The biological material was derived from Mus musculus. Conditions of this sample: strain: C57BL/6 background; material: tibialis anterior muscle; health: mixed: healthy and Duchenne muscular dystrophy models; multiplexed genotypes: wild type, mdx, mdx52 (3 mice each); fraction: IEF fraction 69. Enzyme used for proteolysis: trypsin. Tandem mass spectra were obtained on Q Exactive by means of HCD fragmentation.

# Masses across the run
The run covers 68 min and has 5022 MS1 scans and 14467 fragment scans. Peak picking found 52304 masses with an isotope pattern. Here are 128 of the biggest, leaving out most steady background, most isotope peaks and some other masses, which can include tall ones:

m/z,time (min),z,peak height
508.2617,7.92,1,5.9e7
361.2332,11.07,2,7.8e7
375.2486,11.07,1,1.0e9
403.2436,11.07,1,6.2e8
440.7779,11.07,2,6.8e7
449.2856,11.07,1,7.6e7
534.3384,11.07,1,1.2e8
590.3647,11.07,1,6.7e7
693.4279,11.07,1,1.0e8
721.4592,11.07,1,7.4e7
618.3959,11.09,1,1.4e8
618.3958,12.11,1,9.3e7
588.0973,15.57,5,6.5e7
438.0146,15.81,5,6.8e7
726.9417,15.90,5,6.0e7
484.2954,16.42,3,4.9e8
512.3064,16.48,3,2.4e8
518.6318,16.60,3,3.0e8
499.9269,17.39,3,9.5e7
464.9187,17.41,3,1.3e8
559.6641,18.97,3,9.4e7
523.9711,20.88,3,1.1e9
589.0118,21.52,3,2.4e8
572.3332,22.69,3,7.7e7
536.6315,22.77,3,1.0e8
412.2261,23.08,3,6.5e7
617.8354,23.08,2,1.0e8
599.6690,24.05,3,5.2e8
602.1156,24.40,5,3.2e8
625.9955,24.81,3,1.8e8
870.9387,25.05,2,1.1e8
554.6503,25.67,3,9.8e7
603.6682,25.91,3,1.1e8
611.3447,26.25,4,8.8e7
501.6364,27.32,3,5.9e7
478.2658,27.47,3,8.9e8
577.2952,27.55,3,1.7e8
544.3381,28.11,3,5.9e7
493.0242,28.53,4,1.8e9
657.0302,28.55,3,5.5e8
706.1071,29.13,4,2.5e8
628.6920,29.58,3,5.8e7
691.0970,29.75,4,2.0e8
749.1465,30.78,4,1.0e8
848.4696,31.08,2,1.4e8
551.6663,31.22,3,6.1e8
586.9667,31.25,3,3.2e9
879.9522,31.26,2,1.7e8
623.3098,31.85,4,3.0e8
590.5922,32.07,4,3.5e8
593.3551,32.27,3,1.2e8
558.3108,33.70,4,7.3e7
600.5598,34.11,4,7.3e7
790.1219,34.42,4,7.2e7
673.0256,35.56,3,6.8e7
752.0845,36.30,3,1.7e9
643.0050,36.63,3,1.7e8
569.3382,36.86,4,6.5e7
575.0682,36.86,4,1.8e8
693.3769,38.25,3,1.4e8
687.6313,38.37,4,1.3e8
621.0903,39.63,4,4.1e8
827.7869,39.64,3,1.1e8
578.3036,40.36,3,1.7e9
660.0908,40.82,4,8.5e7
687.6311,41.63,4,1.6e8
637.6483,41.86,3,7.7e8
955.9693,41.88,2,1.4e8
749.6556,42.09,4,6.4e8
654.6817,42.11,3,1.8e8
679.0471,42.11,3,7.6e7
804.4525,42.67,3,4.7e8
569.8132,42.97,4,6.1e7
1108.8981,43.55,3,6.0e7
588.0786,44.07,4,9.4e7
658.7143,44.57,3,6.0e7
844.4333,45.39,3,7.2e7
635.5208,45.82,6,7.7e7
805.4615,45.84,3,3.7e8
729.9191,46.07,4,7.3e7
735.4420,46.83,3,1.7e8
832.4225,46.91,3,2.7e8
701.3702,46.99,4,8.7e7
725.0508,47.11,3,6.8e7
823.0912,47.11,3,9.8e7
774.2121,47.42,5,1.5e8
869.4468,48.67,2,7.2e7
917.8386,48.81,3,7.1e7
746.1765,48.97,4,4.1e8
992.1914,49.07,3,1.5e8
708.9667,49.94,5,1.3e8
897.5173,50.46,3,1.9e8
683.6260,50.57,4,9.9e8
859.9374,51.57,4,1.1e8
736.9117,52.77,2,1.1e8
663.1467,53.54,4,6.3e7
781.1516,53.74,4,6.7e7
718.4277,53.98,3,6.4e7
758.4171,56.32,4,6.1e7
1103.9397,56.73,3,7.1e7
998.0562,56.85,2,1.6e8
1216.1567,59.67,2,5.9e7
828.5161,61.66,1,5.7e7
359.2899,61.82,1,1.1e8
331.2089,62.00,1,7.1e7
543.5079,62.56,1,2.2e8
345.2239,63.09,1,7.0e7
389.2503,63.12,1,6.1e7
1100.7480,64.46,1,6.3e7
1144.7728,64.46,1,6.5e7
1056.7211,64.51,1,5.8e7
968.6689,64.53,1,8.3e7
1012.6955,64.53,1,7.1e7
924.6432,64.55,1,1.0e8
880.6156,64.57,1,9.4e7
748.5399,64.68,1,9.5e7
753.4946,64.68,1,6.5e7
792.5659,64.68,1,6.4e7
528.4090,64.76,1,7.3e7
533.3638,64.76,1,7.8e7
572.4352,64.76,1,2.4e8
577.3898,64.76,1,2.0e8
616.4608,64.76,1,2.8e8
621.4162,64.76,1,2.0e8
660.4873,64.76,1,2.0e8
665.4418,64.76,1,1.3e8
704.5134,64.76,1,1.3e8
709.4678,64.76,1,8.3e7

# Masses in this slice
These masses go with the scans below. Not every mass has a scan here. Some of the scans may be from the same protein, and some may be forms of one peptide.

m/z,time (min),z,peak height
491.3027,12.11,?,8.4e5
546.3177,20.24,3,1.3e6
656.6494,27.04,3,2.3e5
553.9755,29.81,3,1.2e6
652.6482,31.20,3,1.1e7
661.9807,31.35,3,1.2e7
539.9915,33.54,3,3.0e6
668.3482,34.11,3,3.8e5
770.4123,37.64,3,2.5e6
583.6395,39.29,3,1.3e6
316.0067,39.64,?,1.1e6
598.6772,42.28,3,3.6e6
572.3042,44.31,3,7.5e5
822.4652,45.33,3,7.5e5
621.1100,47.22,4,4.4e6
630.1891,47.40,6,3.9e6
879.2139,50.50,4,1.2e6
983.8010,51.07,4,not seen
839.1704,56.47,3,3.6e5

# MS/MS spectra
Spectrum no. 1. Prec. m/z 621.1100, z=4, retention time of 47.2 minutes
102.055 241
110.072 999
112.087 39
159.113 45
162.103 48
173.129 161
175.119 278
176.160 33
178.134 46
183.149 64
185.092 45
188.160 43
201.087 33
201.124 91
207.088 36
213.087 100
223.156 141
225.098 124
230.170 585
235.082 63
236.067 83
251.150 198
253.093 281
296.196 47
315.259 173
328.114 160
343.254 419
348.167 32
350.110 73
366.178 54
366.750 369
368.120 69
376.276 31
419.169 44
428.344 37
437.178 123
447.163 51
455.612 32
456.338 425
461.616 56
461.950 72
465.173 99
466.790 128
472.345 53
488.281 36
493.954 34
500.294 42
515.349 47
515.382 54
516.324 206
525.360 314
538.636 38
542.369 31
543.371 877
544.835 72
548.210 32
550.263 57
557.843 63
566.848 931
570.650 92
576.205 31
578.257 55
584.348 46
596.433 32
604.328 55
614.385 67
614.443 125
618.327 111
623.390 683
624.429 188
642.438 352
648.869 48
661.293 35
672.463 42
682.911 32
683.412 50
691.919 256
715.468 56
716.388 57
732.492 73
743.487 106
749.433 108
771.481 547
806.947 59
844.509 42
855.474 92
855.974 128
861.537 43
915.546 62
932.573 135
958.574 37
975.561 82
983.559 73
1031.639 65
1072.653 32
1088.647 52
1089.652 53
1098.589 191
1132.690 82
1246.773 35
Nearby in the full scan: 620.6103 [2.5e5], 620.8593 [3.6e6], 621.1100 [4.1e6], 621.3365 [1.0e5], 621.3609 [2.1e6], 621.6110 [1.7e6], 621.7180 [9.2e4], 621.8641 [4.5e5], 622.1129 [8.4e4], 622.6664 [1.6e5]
Fragment annotation:
imm. H	110.07
y8++	566.85
b3+	543.37
y9++	623.39
cleaved tag	230.17
b5+	771.48
b2+	456.34
b1+	343.25
y4++	366.75
b4+	642.44
b3-H2O+	525.36
DH internal	253.09
y1+	175.12
y10++	691.92
imm. E	102.06
y7++	516.32
HL internal	251.15
b8+	1098.59
b4-H2O+	624.43
a1+	315.26
LS-CO internal	173.13
PDD internal	328.11
HL-CO internal	223.16
y6+	932.57
y13++ M+1	855.97
y6++	466.79
a4+	614.44
DH-CO internal	225.10
b9++	618.33
y11++	749.43
a5+	743.49
PD internal	213.09
PDDH internal	465.17
y13+++	570.65
y13++	855.47
LS internal	201.12
y8+	1132.69
y4+	732.49
b7+	983.56
y10+++ M+1	461.95
DDH internal	368.12
y9-H2O++	614.39
y7+	1031.64
y8-H2O++	557.84
y6-NH3+	915.55
y12++	806.95
b11-H2O++	716.39
y4-NH3+	715.47
y10+++	461.62
PDDHL internal	578.26
DHL internal	366.18
y10-NH3++	683.41
y2-NH3+	515.35
PD-CO internal	185.09
y5+	861.54
y5-NH3+	844.51
imm. R-NH3	112.09
a2+	428.34
AE internal	201.09
y10-H2O++	682.91
Match: [TMT6plex]-LLSVEPDDHLTVAESLK[TMT6plex]R at M+1 (0.90)

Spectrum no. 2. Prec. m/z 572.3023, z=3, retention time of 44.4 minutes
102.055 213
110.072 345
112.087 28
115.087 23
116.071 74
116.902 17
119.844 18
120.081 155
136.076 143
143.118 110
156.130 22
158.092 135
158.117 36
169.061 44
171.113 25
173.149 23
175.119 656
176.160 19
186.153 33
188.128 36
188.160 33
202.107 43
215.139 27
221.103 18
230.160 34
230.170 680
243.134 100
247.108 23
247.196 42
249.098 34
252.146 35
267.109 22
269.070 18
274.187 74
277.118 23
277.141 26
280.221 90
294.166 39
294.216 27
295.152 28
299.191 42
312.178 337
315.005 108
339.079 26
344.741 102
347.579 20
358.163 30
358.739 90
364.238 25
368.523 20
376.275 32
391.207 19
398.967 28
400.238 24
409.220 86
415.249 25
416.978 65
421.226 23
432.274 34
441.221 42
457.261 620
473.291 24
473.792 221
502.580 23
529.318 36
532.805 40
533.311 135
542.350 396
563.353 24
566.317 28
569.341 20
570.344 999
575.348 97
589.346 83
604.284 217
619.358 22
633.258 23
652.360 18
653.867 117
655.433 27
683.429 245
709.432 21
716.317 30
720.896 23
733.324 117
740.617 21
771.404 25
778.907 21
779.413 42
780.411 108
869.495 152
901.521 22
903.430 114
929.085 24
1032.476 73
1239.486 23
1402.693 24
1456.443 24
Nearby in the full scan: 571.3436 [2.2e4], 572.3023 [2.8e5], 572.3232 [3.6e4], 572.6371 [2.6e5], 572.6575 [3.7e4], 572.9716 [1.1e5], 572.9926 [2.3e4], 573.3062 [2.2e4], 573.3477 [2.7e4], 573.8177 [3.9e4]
Fragment annotation:
b4+	570.34
cleaved tag	230.17
y1+	175.12
b3+	457.26
a4+	542.35
imm. H	110.07
y2+	312.18
b5+	683.43
y4+	604.28
imm. E	102.06
b7+	869.50
imm. Y	136.08
y1-NH3+	158.09
y5+	733.32
y7+	903.43
GL-CO internal	143.12
IE internal	243.13
y8+	1032.48
y3+	441.22
b1+	299.19
y2-H2O+	294.17
EH-H2O internal	249.10
y5-H2O++	358.16
y2-NH3+	295.15
imm. R-NH3	112.09
IE-CO internal	215.14
a5+	655.43
GL internal	171.11
b2+	400.24
EH internal	267.11
Match: [TMT6plex]-S[Dehydrated]TGLIEGLEYEHR (0.85)
From: Titin (Ttn, A2ASS6)

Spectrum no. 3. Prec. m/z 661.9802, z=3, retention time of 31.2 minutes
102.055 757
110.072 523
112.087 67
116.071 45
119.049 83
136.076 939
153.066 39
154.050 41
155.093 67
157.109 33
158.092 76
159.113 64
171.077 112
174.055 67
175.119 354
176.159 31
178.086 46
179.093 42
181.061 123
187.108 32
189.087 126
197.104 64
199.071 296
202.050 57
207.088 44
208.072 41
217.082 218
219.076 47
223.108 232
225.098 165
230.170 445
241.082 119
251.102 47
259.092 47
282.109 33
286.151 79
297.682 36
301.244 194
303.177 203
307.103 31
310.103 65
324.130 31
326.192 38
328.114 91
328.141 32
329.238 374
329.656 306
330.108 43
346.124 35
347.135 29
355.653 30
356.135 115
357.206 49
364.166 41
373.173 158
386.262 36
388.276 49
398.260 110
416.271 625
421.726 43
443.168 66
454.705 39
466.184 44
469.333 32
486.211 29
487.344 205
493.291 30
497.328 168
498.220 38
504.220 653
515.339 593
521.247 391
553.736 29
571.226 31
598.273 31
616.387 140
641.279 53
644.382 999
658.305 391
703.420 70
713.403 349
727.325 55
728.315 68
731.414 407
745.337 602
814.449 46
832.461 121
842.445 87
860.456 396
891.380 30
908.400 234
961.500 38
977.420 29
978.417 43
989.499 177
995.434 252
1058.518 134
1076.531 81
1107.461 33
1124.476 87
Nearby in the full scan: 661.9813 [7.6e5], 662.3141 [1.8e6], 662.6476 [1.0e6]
Fragment annotation:
b4+	644.38
imm. Y	136.08
imm. E	102.06
y3-NH3+	504.22
b2+	416.27
y5+	745.34
b3+	515.34
imm. H	110.07
cleaved tag	230.17
b5+	731.41
b6+	860.46
y4+	658.31
y3+	521.25
b1+	329.24
y1+	175.12
b5-H2O+	713.40
y4++	329.66
ES-H2O internal	199.07
y7+	995.43
y6+	908.40
SY-CO internal	223.11
ES internal	217.08
a3+	487.34
y2+	303.18
a1+	301.24
b7+	989.50
b3-H2O+	497.33
SH internal	225.10
y5++	373.17
a4+	616.39
b8-H2O+	1058.52
ES-CO internal	189.09
a6+	832.46
EE-H2O internal	241.08
HW[Dioxidation] internal	356.14
b2-H2O+	398.26
ESE-H2O internal	328.11
b6-H2O+	842.45
y8+	1124.48
b8+	1076.53
y2-NH3+	286.15
y1-NH3+	158.09
a5+	703.42
y5-NH3+	728.32
imm. R-NH3	112.09
SHW[Dioxidation] internal	443.17
SV-CO internal	159.11
SH-CO internal	197.10
y5-H2O+	727.33
y4-NH3+	641.28
a2+	388.28
EE internal	259.09
SY internal	251.10
SH-H2O internal	207.09
y5-H2O++	364.17
y6++	454.71
y7++	498.22
a7+	961.50
ESE internal	346.12
y1-H2O+	157.11
HW[Dioxidation]-CO internal	328.14
SV internal	187.11
SHW[Dioxidation]Q internal	571.23
y6-NH3+	891.38
W[Dioxidation]Q internal	347.14
y8-H2O++	553.74
y7-H2O+	977.42
Match: [TMT6plex]-VSVESEESYSHW[Dioxidation]QR (0.90)
From: Sulfite oxidase, mitochondrial (Suox, Q8R086)

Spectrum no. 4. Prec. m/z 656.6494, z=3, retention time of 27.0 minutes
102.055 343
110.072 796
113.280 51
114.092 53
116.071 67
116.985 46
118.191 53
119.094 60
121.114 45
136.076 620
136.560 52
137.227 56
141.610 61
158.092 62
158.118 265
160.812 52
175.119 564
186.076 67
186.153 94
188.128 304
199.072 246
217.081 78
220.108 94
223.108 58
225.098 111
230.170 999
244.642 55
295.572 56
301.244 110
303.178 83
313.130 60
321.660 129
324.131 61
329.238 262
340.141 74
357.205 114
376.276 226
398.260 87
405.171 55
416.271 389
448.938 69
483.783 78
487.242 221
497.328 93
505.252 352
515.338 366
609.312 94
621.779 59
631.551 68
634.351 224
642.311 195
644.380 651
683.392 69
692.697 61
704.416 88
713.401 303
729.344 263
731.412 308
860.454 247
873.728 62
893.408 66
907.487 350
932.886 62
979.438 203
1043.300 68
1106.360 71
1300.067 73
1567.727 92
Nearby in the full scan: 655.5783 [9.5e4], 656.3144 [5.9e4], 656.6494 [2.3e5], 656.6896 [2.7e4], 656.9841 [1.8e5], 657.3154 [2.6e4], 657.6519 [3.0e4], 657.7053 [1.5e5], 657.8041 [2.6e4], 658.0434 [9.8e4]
Compared with scan 3, the neutral mass is about 15.99 Da lighter. Recurring here: that scan's b1+, b2+, b3+, b4+, b5+, b6+, y1+ and y2+. Shifted by that mass, divided by the ion's charge: that scan's y3+ to 505.25, y4+ to 642.31, y4++ to 321.66, y5+ to 729.34, y7+ to 979.44.
Fragment annotation:
cleaved tag	230.17
imm. H	110.07
b4+	644.38
imm. Y	136.08
y1+	175.12
b2+	416.27
b3+	515.34
y3+	505.25
imm. E	102.06
b5+	731.41
b5-H2O+	713.40
y5+	729.34
b1+	329.24
b6+	860.45
ES-H2O internal	199.07
y3-H2O+	487.24
y7+	979.44
y4+	642.31
y4++	321.66
SH internal	225.10
a1+	301.24
b3-H2O+	497.33
b2-H2O+	398.26
y2+	303.18
ES internal	217.08
HW[Oxidation] internal	340.14
y1-NH3+	158.09
Match: [TMT6plex]-VSVESEESYSHW[Oxidation]QR (0.75)
From: Sulfite oxidase, mitochondrial (Suox, Q8R086), if the peptide is right

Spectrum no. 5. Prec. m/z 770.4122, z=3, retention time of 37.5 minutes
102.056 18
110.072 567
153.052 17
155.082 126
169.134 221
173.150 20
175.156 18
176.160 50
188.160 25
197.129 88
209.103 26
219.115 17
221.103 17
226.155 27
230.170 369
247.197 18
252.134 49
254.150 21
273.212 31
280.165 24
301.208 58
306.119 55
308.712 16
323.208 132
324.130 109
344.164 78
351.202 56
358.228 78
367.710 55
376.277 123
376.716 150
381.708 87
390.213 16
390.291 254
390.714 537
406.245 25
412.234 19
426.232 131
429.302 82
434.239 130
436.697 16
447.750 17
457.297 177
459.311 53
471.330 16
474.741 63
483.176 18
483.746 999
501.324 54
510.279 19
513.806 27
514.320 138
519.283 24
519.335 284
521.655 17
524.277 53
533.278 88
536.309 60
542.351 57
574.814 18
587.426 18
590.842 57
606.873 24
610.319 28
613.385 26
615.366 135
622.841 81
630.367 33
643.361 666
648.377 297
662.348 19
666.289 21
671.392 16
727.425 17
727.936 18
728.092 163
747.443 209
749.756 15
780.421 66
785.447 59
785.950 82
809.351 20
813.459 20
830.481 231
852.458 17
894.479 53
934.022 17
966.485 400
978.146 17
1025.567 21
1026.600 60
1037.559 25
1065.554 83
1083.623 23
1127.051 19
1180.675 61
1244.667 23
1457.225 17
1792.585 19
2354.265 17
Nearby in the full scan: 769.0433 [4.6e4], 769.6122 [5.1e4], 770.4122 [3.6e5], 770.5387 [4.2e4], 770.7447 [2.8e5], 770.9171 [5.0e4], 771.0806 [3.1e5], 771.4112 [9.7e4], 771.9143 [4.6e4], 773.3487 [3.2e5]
Fragment annotation:
b8++	483.75
b5+	643.36
imm. H	110.07
b6++	390.71
b8+	966.49
cleaved tag	230.17
y3+	648.38
y2+	519.34
y5-CH4SO+	830.48
VP-CO internal	169.13
y4+	747.44
b3+	457.30
b4+	514.32
a5+	615.37
b7++	426.23
PG internal	155.08
y1+	376.28
GEH internal	324.13
b9++	533.28
VP internal	197.13
b6-H2O++	381.71
b9+	1065.55
a3+	429.30
y9++	622.84
b2+	358.23
PVM[Oxidation] internal	344.16
b6+	780.42
b8-H2O++	474.74
y9-CH4SO+	1180.68
y7-CH4SO+	1026.60
b1+	301.21
y9-CH4SO++	590.84
VPGP internal	351.20
GEH-H2O internal	306.12
y2-H2O+	501.32
y5+	894.48
b9-H2O++	524.28
PGP internal	252.13
y3-H2O+	630.37
a1+	273.21
b11++	610.32
HA internal	209.10
a9+	1037.56
y9+	1244.67
y8-CH4SO+	1083.62
VPG internal	254.15
imm. E	102.06
Match: [TMT6plex]-AGVGEHADVPGPVM[Oxidation]VEE[Methyl]K[TMT6plex] (0.90)
From: Titin (Ttn, A2ASS6)

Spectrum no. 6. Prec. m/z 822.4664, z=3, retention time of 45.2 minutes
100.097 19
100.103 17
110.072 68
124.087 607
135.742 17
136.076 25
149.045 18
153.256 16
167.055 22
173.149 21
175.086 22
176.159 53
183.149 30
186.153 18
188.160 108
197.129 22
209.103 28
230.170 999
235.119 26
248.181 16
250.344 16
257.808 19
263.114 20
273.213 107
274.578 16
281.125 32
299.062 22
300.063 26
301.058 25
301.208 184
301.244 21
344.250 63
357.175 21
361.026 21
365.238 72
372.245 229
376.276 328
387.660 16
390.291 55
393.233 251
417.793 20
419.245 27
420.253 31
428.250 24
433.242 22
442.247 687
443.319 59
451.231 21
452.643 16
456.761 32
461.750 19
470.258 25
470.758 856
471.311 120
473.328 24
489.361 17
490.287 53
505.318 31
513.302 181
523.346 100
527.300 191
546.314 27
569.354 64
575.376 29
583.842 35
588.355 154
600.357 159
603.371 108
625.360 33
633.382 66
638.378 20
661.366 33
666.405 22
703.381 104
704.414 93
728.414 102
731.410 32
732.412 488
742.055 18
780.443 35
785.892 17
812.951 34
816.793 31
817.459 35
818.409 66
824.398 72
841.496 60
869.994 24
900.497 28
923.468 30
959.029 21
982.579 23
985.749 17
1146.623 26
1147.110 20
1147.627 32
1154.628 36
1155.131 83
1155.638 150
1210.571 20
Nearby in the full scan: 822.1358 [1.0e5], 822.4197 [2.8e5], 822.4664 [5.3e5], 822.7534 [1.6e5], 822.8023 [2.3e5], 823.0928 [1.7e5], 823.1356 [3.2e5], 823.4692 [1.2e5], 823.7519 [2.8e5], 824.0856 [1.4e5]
Fragment annotation:
cleaved tag	230.17
y1+	376.28
b2+	372.25
b1+	301.21
b4+	600.36
b3+	471.31
a1+	273.21
b5+	728.41
y2+	523.35
y6++	633.38
y5++	569.35
a2+	344.25
b6+	841.50
a3+	443.32
y4+	780.44
y9++	812.95
precursor-NH3+++	816.79
b12++	900.50
VEQL internal	470.26
y3+	666.41
VEQ internal	357.18
Match: [TMT6plex]-AAVEQLTEEQK[TMT6plex]NE[Methyl]FK[TMT6plex] (0.90)
From: Troponin C, slow skeletal and cardiac muscles (Tnnc1, P19123)

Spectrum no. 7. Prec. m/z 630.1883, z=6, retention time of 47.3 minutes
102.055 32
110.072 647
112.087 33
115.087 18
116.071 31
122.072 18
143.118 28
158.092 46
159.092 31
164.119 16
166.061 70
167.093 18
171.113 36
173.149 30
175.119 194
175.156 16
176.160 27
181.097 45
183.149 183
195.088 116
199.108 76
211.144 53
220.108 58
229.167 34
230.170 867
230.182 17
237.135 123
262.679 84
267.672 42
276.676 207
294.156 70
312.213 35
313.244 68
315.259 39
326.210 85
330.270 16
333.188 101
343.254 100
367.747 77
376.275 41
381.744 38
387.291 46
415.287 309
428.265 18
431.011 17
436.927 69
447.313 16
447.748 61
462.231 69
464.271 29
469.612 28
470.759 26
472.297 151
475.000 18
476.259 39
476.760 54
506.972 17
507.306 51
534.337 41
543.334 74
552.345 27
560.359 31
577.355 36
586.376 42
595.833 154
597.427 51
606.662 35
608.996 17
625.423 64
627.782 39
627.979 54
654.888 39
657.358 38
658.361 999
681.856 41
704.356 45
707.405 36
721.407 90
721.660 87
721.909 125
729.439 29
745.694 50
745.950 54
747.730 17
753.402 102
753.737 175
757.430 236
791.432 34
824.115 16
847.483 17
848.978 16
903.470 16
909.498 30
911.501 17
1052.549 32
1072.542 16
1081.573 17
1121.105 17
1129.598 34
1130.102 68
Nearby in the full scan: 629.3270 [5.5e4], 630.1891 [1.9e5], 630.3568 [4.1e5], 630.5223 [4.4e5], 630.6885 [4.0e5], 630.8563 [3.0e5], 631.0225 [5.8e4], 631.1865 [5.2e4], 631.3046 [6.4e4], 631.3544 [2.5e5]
Fragment annotation:
b4+	658.36
cleaved tag	230.17
imm. H	110.07
GK[TMT6plex] internal	415.29
b5+	757.43
y1+	175.12
PL-CO internal	183.15
y17+++ M+1	753.74
y8++	595.83
b2+	472.30
VH internal	237.14
HG internal	195.09
y17+++	753.40
y3+	333.19
b1+	343.25
PT internal	199.11
b3+	543.33
VHG internal	294.16
b8+++	436.93
y4+	462.23
y17++ M+1	1130.10
GK[TMT6plex]PL internal	625.42
b6++	447.75
PL internal	211.14
GK[TMT6plex]-CO internal	387.29
y1-NH3+	158.09
y6+	704.36
PT-H2O internal	181.10
y10++	681.86
a1+	315.26
b8++	654.89
b7++	476.26
PT-CO internal	171.11
y13+++	606.66
y17++	1129.60
imm. R-NH3	112.09
imm. E	102.06
imm. W	159.09
y13++	909.50
a5+	729.44
HGK[TMT6plex] internal	552.35
HG-CO internal	167.09
b10+++	506.97
Match: [TMT6plex]-LEADVHGK[TMT6plex]PLPTIEWLRGDK[TMT6plex]EIEESAR (0.99)
From: Titin (Ttn, A2ASS6)

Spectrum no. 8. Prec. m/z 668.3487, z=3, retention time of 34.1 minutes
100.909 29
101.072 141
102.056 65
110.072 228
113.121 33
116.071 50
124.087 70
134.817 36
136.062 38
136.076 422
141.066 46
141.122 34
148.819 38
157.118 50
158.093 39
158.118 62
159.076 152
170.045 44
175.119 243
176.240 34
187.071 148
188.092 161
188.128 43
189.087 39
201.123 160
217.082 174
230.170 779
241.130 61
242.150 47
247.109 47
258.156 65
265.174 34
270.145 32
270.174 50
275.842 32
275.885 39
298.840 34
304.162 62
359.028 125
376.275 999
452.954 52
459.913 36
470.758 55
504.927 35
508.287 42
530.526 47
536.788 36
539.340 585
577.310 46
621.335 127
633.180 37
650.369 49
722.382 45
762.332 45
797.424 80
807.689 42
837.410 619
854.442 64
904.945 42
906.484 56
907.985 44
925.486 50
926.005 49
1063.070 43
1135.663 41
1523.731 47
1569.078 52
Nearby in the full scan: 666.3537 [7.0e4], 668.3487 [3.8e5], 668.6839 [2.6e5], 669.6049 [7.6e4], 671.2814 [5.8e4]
Fragment annotation:
y1+	376.28
cleaved tag	230.17
b7+	837.41
y2+	539.34
imm. Y	136.08
TD internal	217.08
TV internal	201.12
GE-CO internal	159.08
GE internal	187.07
imm. Q	101.07
b5+	621.34
y4+	797.42
b2+	258.16
imm. E	102.06
y5+	854.44
b2-NH3+	241.13
y2++	270.17
y6+	925.49
y3-H2O+	650.37
LQ internal	242.15
b6+	722.38
TD-CO internal	189.09
Match: TRYTVTDLQAGEEYK[TMT6plex] (0.99)
From: Titin (Ttn, A2ASS6)

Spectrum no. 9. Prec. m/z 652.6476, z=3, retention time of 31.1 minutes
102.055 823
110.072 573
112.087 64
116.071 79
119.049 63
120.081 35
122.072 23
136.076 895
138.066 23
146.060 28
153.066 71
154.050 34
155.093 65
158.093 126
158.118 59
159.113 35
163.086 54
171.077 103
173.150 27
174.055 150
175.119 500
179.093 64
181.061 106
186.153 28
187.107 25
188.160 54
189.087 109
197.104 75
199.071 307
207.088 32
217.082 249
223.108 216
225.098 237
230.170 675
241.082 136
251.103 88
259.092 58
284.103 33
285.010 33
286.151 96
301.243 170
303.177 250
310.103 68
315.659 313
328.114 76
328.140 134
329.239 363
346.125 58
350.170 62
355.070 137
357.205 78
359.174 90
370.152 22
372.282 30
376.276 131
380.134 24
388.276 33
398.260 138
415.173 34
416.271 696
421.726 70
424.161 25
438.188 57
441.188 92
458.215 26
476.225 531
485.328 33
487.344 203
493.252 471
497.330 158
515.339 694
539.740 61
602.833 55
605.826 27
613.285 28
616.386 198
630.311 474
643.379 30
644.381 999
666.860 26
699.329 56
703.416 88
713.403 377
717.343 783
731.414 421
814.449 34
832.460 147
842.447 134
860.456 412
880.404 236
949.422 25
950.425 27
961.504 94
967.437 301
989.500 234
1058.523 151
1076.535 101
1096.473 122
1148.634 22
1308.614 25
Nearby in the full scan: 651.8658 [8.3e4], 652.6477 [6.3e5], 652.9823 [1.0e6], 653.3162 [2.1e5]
Against scan 3, the neutral mass is about 28.00 Da lighter. Shared peaks include scan 3's b3+, b4+, b5+, b6+, b7+, b8+, y1+ and y2+. Shifted by that mass, divided by the ion's charge: that scan's y3+ to 493.25, y4+ to 630.31, y4++ to 315.66, y5+ to 717.34, y5++ to 359.17.
Fragment annotation:
b4+	644.38
imm. Y	136.08
imm. E	102.06
y5+	717.34
b2+	416.27
b3+	515.34
cleaved tag	230.17
imm. H	110.07
y3-NH3+	476.23
y1+	175.12
y4+	630.31
y3+	493.25
b5+	731.41
b6+	860.46
b5-H2O+	713.40
b1+	329.24
y4++	315.66
ES-H2O internal	199.07
y7+	967.44
y2+	303.18
ES internal	217.08
SH internal	225.10
y6+	880.40
b7+	989.50
SY-CO internal	223.11
a3+	487.34
a4+	616.39
a1+	301.24
b3-H2O+	497.33
b8-H2O+	1058.52
a6+	832.46
b2-H2O+	398.26
EE-H2O internal	241.08
HW[Trp->Kynurenin] internal	328.14
b6-H2O+	842.45
y1-NH3+	158.09
y8+	1096.47
ES-CO internal	189.09
b8+	1076.54
y2-NH3+	286.15
a7+	961.50
y5++	359.17
SY internal	251.10
a5+	703.42
ESE-H2O internal	328.11
SH-CO internal	197.10
imm. R-NH3	112.09
y5-H2O++	350.17
y8-H2O++	539.74
EE internal	259.09
ESE internal	346.13
y5-H2O+	699.33
SV-CO internal	159.11
SHW[Trp->Kynurenin] internal	415.17
a2+	388.28
SH-H2O internal	207.09
y4-NH3+	613.29
y7-H2O+ M+1	950.43
SV internal	187.11
b10-H2O+	1308.61
y7-H2O+	949.42
Match: [TMT6plex]-VSVESEESYSHW[Trp->Kynurenin]QR (0.90)
From: Sulfite oxidase, mitochondrial (Suox, Q8R086)

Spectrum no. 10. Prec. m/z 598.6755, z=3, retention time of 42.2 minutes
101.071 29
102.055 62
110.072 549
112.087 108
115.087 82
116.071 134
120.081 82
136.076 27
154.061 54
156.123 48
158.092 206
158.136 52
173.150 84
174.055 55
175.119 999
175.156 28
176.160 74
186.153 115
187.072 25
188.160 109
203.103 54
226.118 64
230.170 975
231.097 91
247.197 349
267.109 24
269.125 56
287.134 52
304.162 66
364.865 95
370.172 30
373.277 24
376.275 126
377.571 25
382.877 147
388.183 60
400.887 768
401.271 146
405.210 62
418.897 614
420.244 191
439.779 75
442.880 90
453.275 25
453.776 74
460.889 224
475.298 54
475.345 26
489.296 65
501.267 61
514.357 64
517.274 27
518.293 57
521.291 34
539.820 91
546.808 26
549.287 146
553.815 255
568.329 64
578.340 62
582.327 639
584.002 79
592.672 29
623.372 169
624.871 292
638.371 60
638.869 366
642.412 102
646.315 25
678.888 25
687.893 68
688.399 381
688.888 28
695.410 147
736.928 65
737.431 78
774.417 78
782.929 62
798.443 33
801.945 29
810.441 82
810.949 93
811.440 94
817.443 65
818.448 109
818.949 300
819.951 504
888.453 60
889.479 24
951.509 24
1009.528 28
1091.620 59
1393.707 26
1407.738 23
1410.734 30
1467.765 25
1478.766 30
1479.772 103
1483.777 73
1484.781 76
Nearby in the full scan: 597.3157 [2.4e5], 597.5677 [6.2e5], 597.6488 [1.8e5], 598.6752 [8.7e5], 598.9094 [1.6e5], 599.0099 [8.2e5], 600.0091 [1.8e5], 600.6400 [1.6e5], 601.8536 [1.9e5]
Fragment annotation:
y1+	175.12
cleaved tag	230.17
b6++	582.33
y6+	688.40
b7++	638.87
b5++	553.82
y1-NH3+	158.09
b1+	420.24
y9++	623.37
b8++	695.41
b2+	549.29
imm. R-NH3	112.09
b9-H2O++ M+1	737.43
b3++	453.78
y10++	687.89
y2+	304.16
y7+	817.44
b4++	489.30
b9-H2O++	736.93
imm. E	102.06
y3+	405.21
y4-NH3+	501.27
y3-NH3+	388.18
y4+	518.29
y2-NH3+	287.13
a2+	521.29
b10-NH3++	801.95
precursor-H2O+++	592.67
y10-H2O++	678.89
Match: [TMT6plex]-W[Trp->Kynurenin]EK[TMT6plex]AEGILTER (0.90)
From: Titin (Ttn, A2ASS6)

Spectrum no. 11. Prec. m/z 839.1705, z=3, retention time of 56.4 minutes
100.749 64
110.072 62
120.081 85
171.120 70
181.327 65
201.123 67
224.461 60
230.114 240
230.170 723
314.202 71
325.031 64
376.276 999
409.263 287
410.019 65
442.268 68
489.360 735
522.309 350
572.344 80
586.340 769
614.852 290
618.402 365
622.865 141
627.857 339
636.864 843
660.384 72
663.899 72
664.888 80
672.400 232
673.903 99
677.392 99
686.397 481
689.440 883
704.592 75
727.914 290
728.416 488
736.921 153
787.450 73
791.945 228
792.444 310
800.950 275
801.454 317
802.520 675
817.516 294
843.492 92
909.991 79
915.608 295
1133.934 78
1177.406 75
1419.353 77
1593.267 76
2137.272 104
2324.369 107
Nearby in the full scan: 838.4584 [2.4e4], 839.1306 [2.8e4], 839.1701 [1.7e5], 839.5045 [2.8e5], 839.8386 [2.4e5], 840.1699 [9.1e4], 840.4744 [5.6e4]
Fragment annotation:
y1+	376.28
y4+	689.44
b7++	636.86
b6++	586.34
y2+	489.36
cleaved tag	230.17
y5+	802.52
b9-H2O++ M+1	728.42
b8++	686.40
y3+	618.40
b5++	522.31
b7-H2O++	627.86
b10++ M+1	801.45
b10-NH3++	792.44
y6+	915.61
b3+	817.52
b9-H2O++	727.91
b3++	409.26
b10++	800.95
QT internal	230.11
b10-H2O++	791.95
b9++	736.92
b8-H2O++	677.39
VTQI internal	442.27
TV internal	201.12
Match: [TMT6plex]-TK[TMT6plex]EPEQTVTQILAELK[TMT6plex] (0.99)
From: Coiled-coil domain-containing protein 186 (Ccdc186, Q8C9S4)

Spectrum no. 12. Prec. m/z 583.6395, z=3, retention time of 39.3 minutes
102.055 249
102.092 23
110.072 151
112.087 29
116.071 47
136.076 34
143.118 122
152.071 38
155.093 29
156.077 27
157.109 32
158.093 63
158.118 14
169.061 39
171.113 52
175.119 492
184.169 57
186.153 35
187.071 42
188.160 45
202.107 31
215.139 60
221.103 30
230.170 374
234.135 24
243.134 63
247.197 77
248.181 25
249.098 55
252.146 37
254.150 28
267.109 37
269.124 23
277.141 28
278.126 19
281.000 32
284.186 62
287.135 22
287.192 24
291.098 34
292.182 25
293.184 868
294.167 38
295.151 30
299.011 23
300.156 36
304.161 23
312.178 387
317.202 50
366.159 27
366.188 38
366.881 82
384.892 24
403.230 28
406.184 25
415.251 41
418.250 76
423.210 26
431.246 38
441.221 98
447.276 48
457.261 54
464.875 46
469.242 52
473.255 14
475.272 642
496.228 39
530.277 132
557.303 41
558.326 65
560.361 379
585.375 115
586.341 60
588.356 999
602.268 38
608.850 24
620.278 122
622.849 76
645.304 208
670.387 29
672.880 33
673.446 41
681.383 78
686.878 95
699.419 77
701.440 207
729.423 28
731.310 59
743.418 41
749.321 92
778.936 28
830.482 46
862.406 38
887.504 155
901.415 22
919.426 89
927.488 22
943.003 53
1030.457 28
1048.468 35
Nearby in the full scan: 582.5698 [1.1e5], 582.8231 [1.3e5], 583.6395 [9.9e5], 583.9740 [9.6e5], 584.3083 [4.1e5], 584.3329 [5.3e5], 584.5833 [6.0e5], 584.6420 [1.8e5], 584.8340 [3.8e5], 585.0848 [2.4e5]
Fragment annotation: no ion series assigned
Match: none found

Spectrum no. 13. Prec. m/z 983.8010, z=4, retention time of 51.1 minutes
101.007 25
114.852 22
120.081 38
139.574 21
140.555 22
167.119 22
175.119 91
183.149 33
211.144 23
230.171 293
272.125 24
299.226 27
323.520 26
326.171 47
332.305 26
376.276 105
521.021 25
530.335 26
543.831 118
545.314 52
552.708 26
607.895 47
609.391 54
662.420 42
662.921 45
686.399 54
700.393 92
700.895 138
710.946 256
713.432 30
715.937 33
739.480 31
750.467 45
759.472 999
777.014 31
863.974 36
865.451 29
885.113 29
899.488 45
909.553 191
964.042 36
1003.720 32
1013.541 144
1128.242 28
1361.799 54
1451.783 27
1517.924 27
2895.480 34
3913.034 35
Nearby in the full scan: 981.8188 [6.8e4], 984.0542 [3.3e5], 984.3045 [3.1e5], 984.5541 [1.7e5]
Fragment annotation:
y12++	759.47
cleaved tag	230.17
y11++	710.95
y8+	909.55
b8++ M+1	700.90
b5++	543.83
b8++	700.39
y1+	175.12
PPGK[TMT6plex] internal	609.39
b2+	545.31
K[Succinyl]P internal	326.17
y10++ M+1	662.92
y12-H2O++	750.47
y10++	662.42
imm. F	120.08
PI-CO internal	183.15
y6+	713.43
PI internal	211.14
Match: [TMT6plex]-SK[Succinyl]PSK[TMT6plex]PSEPM[Oxidation]FALDPIDPPGK[TMT6plex]PVPLNITR (0.30)
From: Titin (Ttn, A2ASS6), if the peptide is right

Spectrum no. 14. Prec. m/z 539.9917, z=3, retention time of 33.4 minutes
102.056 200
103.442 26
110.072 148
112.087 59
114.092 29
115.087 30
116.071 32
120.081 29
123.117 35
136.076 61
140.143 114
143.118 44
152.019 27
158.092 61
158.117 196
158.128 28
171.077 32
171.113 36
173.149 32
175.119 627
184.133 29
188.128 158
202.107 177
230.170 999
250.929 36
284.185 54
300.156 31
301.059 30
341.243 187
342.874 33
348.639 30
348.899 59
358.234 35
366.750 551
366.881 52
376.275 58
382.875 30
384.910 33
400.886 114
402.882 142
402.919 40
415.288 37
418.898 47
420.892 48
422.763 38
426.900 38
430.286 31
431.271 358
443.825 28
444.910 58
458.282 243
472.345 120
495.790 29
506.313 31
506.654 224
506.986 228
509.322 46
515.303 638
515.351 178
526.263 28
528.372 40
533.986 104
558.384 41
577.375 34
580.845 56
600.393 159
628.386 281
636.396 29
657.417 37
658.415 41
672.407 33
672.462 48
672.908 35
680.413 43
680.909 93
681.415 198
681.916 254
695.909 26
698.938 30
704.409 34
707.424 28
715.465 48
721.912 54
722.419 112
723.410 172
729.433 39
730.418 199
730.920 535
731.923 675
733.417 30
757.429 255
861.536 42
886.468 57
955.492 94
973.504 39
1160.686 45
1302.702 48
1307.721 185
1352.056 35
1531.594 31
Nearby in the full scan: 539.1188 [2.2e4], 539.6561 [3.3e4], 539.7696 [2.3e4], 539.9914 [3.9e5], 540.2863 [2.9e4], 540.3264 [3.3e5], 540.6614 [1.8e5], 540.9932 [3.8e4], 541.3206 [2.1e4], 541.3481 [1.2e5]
Fragment annotation:
cleaved tag	230.17
b2+	515.30
y1+	175.12
y4++	366.75
y5++	431.27
b3+	628.39
b4+	757.43
b1+	458.28
imm. E	102.06
y2-NH3+	515.35
a3+	600.39
precursor-H2O+++	533.99
b6-H2O+	955.49
y1-NH3+	158.09
imm. R-NH3	112.09
b5+	886.47
y8++	580.85
y4-NH3+	715.47
y8+	1160.69
y5+	861.54
SLK[TMT6plex] internal	558.38
b6+	973.50
a4+	729.43
y4-NH3++	358.23
a1+	430.29
GIE internal	300.16
y6++	495.79
Match: [TMT6plex]-K[Succinyl]GIEESLK[TMT6plex]R (0.90)
From: Hydroxyacyl-coenzyme A dehydrogenase, mitochondrial (Hadh, Q61425)

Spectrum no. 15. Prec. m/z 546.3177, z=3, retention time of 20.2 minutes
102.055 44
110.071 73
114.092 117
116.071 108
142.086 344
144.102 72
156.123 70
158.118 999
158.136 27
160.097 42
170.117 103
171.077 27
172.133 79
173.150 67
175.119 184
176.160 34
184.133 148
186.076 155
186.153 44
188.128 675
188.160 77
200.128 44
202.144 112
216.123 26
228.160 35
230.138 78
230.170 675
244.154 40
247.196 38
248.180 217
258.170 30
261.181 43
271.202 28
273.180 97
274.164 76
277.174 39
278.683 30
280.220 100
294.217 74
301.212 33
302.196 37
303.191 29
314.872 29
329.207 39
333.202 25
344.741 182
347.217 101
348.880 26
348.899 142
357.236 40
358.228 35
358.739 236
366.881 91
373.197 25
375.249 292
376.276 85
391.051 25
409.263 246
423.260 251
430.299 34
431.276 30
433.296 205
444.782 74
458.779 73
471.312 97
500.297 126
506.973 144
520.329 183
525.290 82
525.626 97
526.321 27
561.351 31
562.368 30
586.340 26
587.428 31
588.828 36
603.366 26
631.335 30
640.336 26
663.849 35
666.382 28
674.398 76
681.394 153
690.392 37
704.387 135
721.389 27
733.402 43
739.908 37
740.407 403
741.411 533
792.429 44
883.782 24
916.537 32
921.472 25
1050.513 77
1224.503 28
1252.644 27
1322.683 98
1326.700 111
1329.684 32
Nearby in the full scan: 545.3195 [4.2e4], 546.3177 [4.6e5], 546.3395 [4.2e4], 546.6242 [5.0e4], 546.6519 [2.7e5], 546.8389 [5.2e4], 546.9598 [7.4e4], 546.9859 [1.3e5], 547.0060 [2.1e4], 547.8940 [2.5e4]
Fragment annotation:
cleaved tag	230.17
b2++	358.74
y1+	376.28
y7+	1050.51
b1++	294.22
b4++	458.78
imm. E	102.06
y2-H2O++	244.15
b1+	587.43
b7++	631.34
y4+	721.39
y6+	921.47
Match: [TMT6plex]-K[TMT6plex]EAEESEK[TMT6plex] (0.75) / [TMT6plex]-K[TMT6plex]EEAESEK[TMT6plex] (0.05)
The peaks leave doubt about the order of one residue pair.
From: Paired box protein Pax-3 (Pax3, P24610), if the peptide is right

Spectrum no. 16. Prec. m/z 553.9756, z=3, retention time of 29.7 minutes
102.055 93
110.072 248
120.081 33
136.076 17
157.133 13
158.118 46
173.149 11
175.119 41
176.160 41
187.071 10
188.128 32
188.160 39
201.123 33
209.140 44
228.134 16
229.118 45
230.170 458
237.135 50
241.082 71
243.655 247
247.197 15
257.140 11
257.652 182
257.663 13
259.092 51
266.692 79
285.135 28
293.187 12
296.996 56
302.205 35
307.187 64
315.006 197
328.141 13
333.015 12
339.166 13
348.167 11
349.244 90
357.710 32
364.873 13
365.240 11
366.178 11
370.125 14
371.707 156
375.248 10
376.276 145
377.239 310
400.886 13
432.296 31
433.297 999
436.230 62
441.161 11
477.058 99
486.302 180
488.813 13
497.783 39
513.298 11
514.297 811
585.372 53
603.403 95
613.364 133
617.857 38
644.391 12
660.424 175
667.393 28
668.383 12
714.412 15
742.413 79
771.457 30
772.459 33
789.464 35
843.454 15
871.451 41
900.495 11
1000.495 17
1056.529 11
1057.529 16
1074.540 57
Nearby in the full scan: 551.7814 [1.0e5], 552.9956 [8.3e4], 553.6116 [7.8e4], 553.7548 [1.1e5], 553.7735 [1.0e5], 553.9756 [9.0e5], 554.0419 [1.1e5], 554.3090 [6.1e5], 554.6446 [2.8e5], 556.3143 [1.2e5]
Fragment annotation:
y2+	433.30
b2+	514.30
cleaved tag	230.17
b1+	377.24
imm. H	110.07
b2++	257.65
a2+	486.30
y4+	660.42
b4++	371.71
y1+	376.28
b3+	613.36
y3+	603.40
imm. E	102.06
a1+	349.24
b4+	742.41
EE-H2O internal	241.08
b3++	307.19
b5++	436.23
a3+	585.37
EE internal	259.09
HV internal	237.14
VE internal	229.12
HV-CO internal	209.14
b5+	871.45
y3++	302.21
y5+	789.46
imm. F	120.08
VE-CO internal	201.12
y5-H2O+	771.46
b6+	1000.50
GK[Acetyl] internal	228.13
a5+	843.45
a4+	714.41
HVE internal	366.18
y6-H2O+	900.50
HVE-H2O internal	348.17
EG internal	187.07
Match: [TMT6plex]-FHVEEEGK[Acetyl]GK[TMT6plex] (0.90)
From: Phosphoglycerate kinase 1 (Pgk1, P09411) (or a close relative)

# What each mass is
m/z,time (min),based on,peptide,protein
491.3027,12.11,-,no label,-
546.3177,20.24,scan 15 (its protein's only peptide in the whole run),[TMT6plex]-K[TMT6plex]EAEESEK[TMT6plex] (uncertain),"Pax3, if the peptide is right (rests on one peptide)"
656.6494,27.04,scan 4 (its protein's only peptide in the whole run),[TMT6plex]-VSVESEESYSHW[Oxidation]QR (uncertain),"Suox, if the peptide is right (rests on one peptide)"
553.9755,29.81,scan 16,[TMT6plex]-FHVEEEGK[Acetyl]GK[TMT6plex],Pgk1 (or a close relative)
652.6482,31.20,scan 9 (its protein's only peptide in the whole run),[TMT6plex]-VSVESEESYSHW[Trp->Kynurenin]QR,Suox (rests on one peptide)
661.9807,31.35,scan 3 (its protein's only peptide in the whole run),[TMT6plex]-VSVESEESYSHW[Dioxidation]QR,Suox (rests on one peptide)
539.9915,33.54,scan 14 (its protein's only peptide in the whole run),[TMT6plex]-K[Succinyl]GIEESLK[TMT6plex]R,Hadh (rests on one peptide)
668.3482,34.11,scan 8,TRYTVTDLQAGEEYK[TMT6plex],Ttn
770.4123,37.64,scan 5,[TMT6plex]-AGVGEHADVPGPVM[Oxidation]VEE[Methyl]K[TMT6plex],Ttn
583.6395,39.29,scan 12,no label,-
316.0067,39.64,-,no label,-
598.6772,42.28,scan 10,[TMT6plex]-W[Trp->Kynurenin]EK[TMT6plex]AEGILTER,Ttn
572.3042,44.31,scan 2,[TMT6plex]-S[Dehydrated]TGLIEGLEYEHR,Ttn
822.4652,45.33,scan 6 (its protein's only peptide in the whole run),[TMT6plex]-AAVEQLTEEQK[TMT6plex]NE[Methyl]FK[TMT6plex],Tnnc1 (rests on one peptide)
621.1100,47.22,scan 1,[TMT6plex]-LLSVEPDDHLTVAESLK[TMT6plex]R at M+1,-
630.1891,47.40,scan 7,[TMT6plex]-LEADVHGK[TMT6plex]PLPTIEWLRGDK[TMT6plex]EIEESAR,Ttn
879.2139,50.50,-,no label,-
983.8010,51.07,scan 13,[TMT6plex]-SK[Succinyl]PSK[TMT6plex]PSEPM[Oxidation]FALDPIDPPGK[TMT6plex]PVPLNITR (only a guess),"Ttn, if the peptide is right"
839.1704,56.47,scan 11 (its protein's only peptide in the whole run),[TMT6plex]-TK[TMT6plex]EPEQTVTQILAELK[TMT6plex],Ccdc186 (rests on one peptide)

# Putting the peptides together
- Scans 2, 5, 7, 8 and 10: 5 peptides of Titin (Ttn, A2ASS6). These scans cover residues 24708-24725, 25434-25460, 26930-26940, 30100-30114 and 31782-31794 of its 35213 residues. Scan 13 may belong here too.